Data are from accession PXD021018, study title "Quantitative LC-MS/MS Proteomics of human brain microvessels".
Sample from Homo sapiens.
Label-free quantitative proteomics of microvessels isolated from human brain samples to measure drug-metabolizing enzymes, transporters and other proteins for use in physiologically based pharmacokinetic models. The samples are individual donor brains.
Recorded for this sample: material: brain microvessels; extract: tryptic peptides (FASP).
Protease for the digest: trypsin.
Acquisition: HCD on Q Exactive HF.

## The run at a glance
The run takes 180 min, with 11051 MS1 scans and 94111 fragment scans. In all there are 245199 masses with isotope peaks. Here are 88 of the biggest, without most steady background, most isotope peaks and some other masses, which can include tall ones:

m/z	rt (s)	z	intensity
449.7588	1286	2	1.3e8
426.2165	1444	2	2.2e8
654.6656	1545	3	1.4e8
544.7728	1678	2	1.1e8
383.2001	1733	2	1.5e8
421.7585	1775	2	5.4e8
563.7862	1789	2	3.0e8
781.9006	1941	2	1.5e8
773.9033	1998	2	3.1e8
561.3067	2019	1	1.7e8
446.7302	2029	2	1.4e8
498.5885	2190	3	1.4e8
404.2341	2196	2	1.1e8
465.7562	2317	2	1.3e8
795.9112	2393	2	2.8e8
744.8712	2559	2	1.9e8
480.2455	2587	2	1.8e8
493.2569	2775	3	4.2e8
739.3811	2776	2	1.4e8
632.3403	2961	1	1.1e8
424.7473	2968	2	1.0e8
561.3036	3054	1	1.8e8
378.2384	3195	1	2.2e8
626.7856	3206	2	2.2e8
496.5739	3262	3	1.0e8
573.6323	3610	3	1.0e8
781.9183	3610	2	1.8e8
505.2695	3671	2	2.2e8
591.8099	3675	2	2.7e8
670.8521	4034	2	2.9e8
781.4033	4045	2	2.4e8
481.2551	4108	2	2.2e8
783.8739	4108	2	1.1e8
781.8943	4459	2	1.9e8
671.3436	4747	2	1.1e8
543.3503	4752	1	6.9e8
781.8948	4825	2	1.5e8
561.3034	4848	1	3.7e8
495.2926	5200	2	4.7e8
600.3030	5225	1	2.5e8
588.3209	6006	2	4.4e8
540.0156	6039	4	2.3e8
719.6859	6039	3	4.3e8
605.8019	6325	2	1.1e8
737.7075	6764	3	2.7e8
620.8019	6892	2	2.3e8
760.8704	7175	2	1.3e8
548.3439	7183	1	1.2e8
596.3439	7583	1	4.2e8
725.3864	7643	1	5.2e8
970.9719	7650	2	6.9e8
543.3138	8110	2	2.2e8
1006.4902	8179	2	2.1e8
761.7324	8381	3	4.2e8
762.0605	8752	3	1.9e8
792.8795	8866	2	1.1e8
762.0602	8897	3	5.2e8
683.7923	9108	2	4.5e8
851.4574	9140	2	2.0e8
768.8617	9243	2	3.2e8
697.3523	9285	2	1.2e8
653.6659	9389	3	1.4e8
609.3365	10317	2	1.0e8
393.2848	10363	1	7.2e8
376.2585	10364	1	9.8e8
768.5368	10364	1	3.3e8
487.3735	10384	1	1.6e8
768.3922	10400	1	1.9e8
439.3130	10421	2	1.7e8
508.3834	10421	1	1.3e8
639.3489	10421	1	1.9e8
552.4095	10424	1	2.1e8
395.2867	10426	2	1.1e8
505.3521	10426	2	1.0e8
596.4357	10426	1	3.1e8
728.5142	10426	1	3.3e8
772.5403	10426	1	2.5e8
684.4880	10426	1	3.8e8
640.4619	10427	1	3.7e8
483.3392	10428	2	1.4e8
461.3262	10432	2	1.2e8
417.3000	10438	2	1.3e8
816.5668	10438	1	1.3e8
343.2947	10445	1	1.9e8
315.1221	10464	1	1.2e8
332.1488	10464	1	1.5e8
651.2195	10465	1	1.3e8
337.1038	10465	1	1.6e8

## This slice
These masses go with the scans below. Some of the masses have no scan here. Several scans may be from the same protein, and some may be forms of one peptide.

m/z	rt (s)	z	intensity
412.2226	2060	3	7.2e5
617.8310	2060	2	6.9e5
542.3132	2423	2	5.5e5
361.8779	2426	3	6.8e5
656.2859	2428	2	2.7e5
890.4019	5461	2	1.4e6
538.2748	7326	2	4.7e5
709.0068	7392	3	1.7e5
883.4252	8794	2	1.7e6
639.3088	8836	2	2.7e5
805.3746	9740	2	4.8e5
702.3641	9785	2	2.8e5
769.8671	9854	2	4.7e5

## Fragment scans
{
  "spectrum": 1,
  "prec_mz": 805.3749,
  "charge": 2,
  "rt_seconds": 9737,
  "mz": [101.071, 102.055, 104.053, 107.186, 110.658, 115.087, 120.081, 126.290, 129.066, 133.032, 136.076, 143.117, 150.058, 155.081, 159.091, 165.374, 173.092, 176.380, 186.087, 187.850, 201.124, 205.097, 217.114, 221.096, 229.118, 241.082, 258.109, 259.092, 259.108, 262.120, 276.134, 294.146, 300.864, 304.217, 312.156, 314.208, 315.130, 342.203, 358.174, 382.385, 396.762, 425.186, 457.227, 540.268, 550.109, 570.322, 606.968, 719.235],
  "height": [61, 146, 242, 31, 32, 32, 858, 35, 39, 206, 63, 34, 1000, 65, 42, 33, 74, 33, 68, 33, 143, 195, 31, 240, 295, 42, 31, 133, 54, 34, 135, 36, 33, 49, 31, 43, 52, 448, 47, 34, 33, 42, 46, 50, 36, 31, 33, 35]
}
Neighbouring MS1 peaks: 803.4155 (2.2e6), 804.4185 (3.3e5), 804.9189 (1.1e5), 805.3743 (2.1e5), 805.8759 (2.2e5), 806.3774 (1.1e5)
Call: LDILDTAGQEEFGAM
Assignment confidence: 65%
Peak assignments:
m/z 101.071: immonium Q
m/z 102.055: immonium E
m/z 104.053: immonium M
m/z 120.081: immonium F
m/z 129.066: AG internal
m/z 150.058: y1
m/z 155.081: TA-18 internal
m/z 173.092: TA internal
m/z 186.087: GQ internal
m/z 201.124: a2
m/z 205.097: FG internal
m/z 221.096: y2
m/z 229.118: b2
m/z 241.082: EE-18 internal
m/z 258.109: QE internal
m/z 259.092: EE internal
m/z 276.134: FGA internal
m/z 314.208: a3
m/z 315.130: GQE internal
m/z 342.203: b3
m/z 358.174: TAGQ internal
m/z 425.186: y4
m/z 457.227: DILD internal

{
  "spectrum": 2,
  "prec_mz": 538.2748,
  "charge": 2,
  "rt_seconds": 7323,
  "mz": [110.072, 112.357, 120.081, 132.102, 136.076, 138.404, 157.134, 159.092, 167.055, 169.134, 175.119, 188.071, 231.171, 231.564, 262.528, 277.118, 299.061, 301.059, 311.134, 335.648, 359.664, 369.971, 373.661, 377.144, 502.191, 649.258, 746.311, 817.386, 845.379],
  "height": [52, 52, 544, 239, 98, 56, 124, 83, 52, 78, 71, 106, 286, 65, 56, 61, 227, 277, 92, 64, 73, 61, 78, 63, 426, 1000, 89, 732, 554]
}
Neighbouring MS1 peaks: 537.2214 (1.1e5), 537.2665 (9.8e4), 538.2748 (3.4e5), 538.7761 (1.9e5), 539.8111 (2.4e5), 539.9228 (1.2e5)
Call: DRDDFPVVL
Assignment confidence: 99%
Peak assignments:
m/z 120.081: immonium F
m/z 132.102: y1
m/z 231.171: y2
m/z 373.661: b6^2
m/z 502.191: b4
m/z 649.258: b5
m/z 746.311: b6
m/z 817.386: a7
m/z 845.379: b7

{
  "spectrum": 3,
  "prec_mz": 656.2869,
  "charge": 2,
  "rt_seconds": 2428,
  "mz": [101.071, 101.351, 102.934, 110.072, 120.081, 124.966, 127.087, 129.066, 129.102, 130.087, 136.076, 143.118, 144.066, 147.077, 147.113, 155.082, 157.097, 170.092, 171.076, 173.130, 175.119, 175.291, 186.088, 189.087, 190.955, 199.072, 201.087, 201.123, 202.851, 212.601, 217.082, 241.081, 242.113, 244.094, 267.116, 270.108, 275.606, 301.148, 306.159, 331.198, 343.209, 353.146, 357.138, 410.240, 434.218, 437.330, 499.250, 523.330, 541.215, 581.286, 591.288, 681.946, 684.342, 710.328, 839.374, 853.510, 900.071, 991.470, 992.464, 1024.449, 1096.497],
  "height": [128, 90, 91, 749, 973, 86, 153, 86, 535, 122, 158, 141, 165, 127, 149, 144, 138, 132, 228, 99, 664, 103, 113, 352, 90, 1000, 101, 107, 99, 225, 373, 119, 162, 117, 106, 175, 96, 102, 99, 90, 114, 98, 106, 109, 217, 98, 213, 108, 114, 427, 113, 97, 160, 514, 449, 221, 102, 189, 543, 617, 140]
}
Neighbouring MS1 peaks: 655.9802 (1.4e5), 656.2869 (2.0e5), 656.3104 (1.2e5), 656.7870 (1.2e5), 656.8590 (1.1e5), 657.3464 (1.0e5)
Call: DTAGQEEFGAMR
Assignment confidence: 99%
Peak assignments:
m/z 101.071: immonium Q
m/z 120.081: immonium F
m/z 129.066: AG internal
m/z 175.119: y1
m/z 186.088: GQ internal
m/z 189.087: a2
m/z 199.072: b2-18
m/z 217.082: b2
m/z 270.108: b3-18
m/z 306.159: y2
m/z 434.218: y4
m/z 581.286: y5
m/z 710.328: y6
m/z 839.374: y7
m/z 1024.449: y9

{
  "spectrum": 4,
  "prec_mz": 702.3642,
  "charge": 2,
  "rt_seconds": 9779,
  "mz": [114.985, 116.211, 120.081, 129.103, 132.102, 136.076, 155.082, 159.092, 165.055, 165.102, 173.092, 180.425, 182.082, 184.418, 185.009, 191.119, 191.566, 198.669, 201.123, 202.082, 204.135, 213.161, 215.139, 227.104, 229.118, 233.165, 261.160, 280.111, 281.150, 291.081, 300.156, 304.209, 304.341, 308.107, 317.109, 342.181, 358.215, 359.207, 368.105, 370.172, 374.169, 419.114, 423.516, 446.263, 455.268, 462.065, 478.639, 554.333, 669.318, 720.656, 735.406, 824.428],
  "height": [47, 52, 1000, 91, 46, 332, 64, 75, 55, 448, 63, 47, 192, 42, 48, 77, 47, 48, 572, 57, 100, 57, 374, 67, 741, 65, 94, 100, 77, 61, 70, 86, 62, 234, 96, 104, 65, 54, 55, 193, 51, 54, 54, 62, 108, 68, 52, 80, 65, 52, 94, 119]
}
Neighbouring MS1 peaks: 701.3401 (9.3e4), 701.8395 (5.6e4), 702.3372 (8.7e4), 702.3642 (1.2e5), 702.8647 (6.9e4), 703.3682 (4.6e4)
Call: DLAPGTNPPFLVY
Assignment confidence: 65%
Peak assignments:
m/z 120.081: immonium F
m/z 136.076: immonium Y
m/z 155.082: PG internal
m/z 182.082: y1
m/z 201.123: a2
m/z 213.161: LV internal
m/z 229.118: b2
m/z 233.165: FL-28 internal
m/z 261.160: FL internal
m/z 281.150: y2
m/z 300.156: b3
m/z 342.181: PPF internal
m/z 358.215: PFL internal
m/z 370.172: PGTN internal
m/z 455.268: PPFL internal
m/z 554.333: PPFLV internal
m/z 669.318: b7
m/z 735.406: y6

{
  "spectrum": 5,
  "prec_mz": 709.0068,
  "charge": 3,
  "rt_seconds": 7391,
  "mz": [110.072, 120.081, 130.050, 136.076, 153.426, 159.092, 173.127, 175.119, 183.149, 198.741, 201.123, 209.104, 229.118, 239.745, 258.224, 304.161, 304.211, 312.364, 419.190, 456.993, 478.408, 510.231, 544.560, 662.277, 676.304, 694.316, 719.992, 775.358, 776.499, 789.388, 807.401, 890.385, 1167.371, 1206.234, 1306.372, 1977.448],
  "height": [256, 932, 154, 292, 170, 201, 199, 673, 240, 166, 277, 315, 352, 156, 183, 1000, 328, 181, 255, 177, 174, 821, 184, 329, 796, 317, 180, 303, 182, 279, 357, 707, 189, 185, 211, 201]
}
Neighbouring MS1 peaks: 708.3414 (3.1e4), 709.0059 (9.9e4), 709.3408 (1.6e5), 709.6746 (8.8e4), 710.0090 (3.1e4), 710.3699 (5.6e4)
Call: HAVSDPSILDSLDLNEDER
Assignment confidence: 99%
Peak assignments:
m/z 110.072: immonium H
m/z 173.127: SI-28 internal
m/z 175.119: y1
m/z 201.123: SI internal
m/z 209.104: b2
m/z 229.118: LD internal
m/z 304.161: y2
m/z 419.190: y3
m/z 510.231: b5
m/z 662.277: y5
m/z 676.304: b7-18
m/z 694.316: b7
m/z 775.358: y6
m/z 789.388: b15^2
m/z 807.401: b8
m/z 890.385: y7

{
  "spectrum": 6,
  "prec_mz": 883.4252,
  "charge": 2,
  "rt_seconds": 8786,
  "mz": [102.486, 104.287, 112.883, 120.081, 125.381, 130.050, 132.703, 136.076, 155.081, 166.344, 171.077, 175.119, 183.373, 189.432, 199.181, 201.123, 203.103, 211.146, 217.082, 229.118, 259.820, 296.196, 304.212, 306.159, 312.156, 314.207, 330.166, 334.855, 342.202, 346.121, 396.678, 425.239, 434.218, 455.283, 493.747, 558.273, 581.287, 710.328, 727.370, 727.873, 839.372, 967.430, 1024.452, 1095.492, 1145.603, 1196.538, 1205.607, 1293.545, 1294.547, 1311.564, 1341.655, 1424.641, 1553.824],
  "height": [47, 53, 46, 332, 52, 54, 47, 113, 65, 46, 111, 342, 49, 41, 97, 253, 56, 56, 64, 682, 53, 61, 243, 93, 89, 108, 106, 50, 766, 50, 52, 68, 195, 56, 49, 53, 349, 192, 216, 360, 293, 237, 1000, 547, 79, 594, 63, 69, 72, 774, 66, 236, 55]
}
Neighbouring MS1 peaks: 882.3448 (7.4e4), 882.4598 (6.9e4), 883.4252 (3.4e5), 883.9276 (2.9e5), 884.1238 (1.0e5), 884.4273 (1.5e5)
Against scan 3, the neutral mass is about 454.28 Da heavier. The peaks in common include scan 3's y1, y2, y4, y5, y6, y7 and y9.
Call: LDILDTAGQEEFGAMR
Assignment confidence: 99%
Peak assignments:
m/z 120.081: immonium F
m/z 175.119: y1
m/z 201.123: a2
m/z 217.082: DT internal
m/z 229.118: b2
m/z 306.159: y2
m/z 312.156: LDT-18 internal
m/z 314.207: a3
m/z 330.166: LDT internal
m/z 342.202: b3
m/z 434.218: y4
m/z 455.283: b4
m/z 581.287: y5
m/z 710.328: y6
m/z 839.372: y7
m/z 967.430: y8
m/z 1024.452: y9
m/z 1095.492: y10
m/z 1196.538: y11
m/z 1293.545: y12-18
m/z 1294.547: y12-17
m/z 1311.564: y12
m/z 1424.641: y13

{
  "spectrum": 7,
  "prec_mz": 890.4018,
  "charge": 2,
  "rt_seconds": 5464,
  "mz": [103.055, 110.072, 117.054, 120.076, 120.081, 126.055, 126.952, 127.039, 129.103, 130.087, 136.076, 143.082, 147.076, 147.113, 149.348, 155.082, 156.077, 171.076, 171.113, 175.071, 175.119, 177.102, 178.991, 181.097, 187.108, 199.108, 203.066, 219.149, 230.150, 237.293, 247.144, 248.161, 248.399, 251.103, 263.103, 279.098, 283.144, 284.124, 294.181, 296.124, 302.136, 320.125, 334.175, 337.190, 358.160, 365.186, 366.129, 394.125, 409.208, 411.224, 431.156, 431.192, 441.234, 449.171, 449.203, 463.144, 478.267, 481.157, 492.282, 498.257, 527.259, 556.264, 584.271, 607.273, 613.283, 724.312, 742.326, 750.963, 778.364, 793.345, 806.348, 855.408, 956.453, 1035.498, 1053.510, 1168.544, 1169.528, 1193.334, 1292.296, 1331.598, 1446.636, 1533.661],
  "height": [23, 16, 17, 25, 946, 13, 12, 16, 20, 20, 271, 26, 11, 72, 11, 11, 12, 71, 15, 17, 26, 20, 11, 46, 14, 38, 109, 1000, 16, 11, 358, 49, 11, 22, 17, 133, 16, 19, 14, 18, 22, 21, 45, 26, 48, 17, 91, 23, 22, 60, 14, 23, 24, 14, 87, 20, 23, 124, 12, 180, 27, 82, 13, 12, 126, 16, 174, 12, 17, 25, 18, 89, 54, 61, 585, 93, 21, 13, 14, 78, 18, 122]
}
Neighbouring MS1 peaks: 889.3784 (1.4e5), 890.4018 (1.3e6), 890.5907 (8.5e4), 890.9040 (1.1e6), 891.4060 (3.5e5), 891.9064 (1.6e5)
Call: FVSDYDPTIEDSYTK
Assignment confidence: 99%
Peak assignments:
m/z 120.081: immonium F
m/z 129.103: y1-18
m/z 130.087: y1-17
m/z 136.076: immonium Y
m/z 147.113: y1
m/z 171.113: PT-28 internal
m/z 175.071: SD-28 internal
m/z 181.097: PT-18 internal
m/z 187.108: VS internal
m/z 199.108: PT internal
m/z 203.066: SD internal
m/z 219.149: a2
m/z 230.150: y2-18
m/z 247.144: b2
m/z 248.161: y2
m/z 251.103: SY internal
m/z 279.098: DY internal
m/z 284.124: VSD-18 internal
m/z 302.136: VSD internal
m/z 334.175: b3
m/z 358.160: IED internal
m/z 366.129: SDY internal
m/z 394.125: DYD internal
m/z 411.224: y3
m/z 431.192: b4-18
m/z 441.234: PTIE internal
m/z 449.203: b4
m/z 481.157: SDYD internal
m/z 498.257: y4
m/z 527.259: y9^2
m/z 556.264: PTIED internal
m/z 613.283: y5
m/z 724.312: y6-18
m/z 742.326: y6
m/z 855.408: y7
m/z 956.453: y8
m/z 1035.498: y9-18
m/z 1053.510: y9
m/z 1168.544: y10
m/z 1331.598: y11
m/z 1446.636: y12
m/z 1533.661: y13

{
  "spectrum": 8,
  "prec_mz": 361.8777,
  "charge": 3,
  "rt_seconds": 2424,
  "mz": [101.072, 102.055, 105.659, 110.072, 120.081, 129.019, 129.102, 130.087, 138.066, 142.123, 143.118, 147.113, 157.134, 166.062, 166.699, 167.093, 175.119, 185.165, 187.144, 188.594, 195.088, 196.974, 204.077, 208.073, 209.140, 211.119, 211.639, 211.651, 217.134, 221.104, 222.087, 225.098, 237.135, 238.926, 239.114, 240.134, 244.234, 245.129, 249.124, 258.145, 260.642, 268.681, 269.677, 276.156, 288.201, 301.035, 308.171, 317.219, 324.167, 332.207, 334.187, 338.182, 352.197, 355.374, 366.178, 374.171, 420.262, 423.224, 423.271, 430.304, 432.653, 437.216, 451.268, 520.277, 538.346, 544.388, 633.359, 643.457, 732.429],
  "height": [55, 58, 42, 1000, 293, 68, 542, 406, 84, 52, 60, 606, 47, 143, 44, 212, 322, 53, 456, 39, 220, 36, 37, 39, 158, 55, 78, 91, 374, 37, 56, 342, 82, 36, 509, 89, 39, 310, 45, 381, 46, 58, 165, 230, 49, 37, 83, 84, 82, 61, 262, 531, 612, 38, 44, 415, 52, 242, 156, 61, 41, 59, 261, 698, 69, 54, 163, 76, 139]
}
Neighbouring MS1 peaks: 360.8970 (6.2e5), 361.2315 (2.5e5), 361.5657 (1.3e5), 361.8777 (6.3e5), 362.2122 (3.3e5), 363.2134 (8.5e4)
Call: ITHVLPFEK
Assignment confidence: 99%
Peak assignments:
m/z 102.055: immonium E
m/z 110.072: immonium H
m/z 120.081: immonium F
m/z 129.102: y1-18
m/z 130.087: y1-17
m/z 147.113: y1
m/z 187.144: a2
m/z 209.140: HV-28 internal
m/z 211.119: TH-28 internal
m/z 217.134: b4-18^2
m/z 221.104: TH-18 internal
m/z 237.135: HV internal
m/z 239.114: TH internal
m/z 245.129: PF internal
m/z 258.145: y2-18
m/z 260.642: y4^2
m/z 276.156: y2
m/z 334.187: b3-18
m/z 338.182: THV internal
m/z 352.197: b3
m/z 374.171: PFE internal
m/z 423.224: y3
m/z 423.271: a4
m/z 451.268: b4
m/z 520.277: y4
m/z 633.359: y5
m/z 732.429: y6

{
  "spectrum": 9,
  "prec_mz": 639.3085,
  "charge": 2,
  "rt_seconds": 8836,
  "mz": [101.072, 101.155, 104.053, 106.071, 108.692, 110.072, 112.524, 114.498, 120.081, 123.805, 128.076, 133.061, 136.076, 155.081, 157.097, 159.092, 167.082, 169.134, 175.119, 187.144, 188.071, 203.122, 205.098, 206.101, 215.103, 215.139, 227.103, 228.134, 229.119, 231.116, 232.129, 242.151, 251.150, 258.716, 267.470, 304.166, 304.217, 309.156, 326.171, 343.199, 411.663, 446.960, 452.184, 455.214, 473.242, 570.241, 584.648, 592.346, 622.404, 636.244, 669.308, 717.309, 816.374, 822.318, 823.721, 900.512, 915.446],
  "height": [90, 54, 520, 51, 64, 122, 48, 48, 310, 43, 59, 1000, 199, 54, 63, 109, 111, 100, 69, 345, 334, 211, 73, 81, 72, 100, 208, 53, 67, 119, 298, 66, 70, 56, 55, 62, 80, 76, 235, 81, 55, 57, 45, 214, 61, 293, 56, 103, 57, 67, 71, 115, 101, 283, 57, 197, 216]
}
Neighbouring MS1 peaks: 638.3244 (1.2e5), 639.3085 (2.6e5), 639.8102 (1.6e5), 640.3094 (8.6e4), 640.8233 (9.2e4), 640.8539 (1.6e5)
Call: FPEVEDVVMVN
Assignment confidence: 99%
Peak assignments:
m/z 104.053: immonium M
m/z 120.081: immonium F
m/z 133.061: y1
m/z 215.103: y2-17
m/z 232.129: y2
m/z 326.171: PEV internal
m/z 455.214: PEVE internal
m/z 473.242: b4
m/z 570.241: PEVED internal
m/z 669.308: PEVEDV internal
m/z 717.309: b6
m/z 816.374: b7
m/z 915.446: b8

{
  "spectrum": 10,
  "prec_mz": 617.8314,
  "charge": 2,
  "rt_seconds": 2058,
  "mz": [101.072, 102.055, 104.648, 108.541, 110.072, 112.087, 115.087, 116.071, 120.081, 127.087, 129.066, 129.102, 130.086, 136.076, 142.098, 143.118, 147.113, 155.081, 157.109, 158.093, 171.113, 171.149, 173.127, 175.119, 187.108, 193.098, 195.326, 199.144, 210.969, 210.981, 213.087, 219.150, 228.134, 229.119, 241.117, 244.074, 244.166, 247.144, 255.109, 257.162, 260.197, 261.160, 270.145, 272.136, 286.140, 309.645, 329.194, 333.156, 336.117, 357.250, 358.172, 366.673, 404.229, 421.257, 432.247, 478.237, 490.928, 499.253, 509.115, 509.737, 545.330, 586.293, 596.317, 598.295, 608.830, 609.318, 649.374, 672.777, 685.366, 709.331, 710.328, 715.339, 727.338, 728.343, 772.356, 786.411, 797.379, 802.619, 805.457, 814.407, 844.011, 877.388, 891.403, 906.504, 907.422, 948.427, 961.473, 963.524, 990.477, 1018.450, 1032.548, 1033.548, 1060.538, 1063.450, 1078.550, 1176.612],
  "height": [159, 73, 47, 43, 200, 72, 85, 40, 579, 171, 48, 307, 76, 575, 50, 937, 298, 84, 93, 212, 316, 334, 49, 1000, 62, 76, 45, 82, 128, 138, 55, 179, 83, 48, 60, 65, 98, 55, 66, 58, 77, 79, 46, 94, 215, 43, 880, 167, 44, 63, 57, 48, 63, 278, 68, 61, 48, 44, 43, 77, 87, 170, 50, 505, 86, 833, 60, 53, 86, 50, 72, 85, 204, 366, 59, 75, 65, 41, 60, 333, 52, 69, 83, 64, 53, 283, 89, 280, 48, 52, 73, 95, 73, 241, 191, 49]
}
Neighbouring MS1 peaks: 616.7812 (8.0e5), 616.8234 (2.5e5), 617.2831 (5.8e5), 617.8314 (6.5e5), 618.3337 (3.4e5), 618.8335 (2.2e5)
Call: RDGTGVVEFVR
Assignment confidence: 99%
Peak assignments:
m/z 102.055: immonium E
m/z 112.087: immonium R-17
m/z 120.081: immonium F
m/z 157.109: y1-18
m/z 158.093: y1-17
m/z 175.119: y1
m/z 255.109: b2-17
m/z 257.162: y2-17
m/z 272.136: b2
m/z 404.229: y3-17
m/z 421.257: y3
m/z 586.293: b6
m/z 608.830: p-18^2
m/z 609.318: p-17^2
m/z 649.374: y5
m/z 685.366: b7
m/z 786.411: a8
m/z 797.379: b8-17
m/z 805.457: y7
m/z 814.407: b8
m/z 906.504: y8
m/z 961.473: b9
m/z 963.524: y9
m/z 1032.548: a10
m/z 1033.548: a10+i
m/z 1060.538: b10
m/z 1078.550: y10

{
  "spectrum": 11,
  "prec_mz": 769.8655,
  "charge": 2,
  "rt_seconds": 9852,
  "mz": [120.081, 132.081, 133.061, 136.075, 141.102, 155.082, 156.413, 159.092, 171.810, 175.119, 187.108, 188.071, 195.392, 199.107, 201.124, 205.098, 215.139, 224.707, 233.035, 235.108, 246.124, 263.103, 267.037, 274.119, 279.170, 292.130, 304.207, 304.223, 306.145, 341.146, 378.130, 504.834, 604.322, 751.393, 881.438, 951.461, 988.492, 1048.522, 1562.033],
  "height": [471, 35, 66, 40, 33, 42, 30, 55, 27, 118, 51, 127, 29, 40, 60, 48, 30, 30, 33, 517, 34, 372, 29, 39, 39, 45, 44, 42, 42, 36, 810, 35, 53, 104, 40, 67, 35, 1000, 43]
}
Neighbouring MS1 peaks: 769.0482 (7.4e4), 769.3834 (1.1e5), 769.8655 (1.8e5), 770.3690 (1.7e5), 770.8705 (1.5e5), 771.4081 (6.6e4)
Call: DFDIPAEFSGVWR
Assignment confidence: 98%
Peak assignments:
m/z 120.081: immonium F
m/z 159.092: immonium W
m/z 175.119: y1
m/z 235.108: a2
m/z 263.103: b2
m/z 274.119: FSG-18 internal
m/z 292.130: FSG internal
m/z 378.130: b3
m/z 604.322: y5
m/z 751.393: y6
m/z 951.461: y8
m/z 1048.522: y9

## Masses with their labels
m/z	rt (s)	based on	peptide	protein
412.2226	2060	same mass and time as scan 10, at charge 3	RDGTGVVEFVR	SRSF1
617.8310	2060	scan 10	RDGTGVVEFVR	SRSF1
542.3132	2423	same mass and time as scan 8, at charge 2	ITHVLPFEK	ADH1B (or a close relative)
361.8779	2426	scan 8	ITHVLPFEK	ADH1B (or a close relative)
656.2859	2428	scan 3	DTAGQEEFGAMR	RRAS (or a close relative)
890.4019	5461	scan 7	FVSDYDPTIEDSYTK	RRAS
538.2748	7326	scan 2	DRDDFPVVL	RRAS
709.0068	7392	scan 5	HAVSDPSILDSLDLNEDER	EIF2S1
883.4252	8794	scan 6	LDILDTAGQEEFGAMR	RRAS (or a close relative)
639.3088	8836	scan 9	FPEVEDVVMVN	EIF2S1
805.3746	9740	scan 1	LDILDTAGQEEFGAM (uncertain)	RRAS (or a close relative), if the peptide is right
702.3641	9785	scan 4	DLAPGTNPPFLVY (uncertain)	CLIC2, if the peptide is right
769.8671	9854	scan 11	DFDIPAEFSGVWR	CLIC2

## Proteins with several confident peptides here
- Scans 2, 3, 6 and 7: 4 peptides of Ras-related protein R-Ras (RRAS, P10301). These scans cover residues 54-68, 79-94 and 131-139 of its 218 residues. 2 of the peptides could also come from a close relative. Scan 1 may belong here too.
- Scans 5 and 9: 2 peptides of Eukaryotic translation initiation factor 2 subunit 1 (EIF2S1, P05198). These scans cover residues 13-23 and 155-173 of its 315 residues.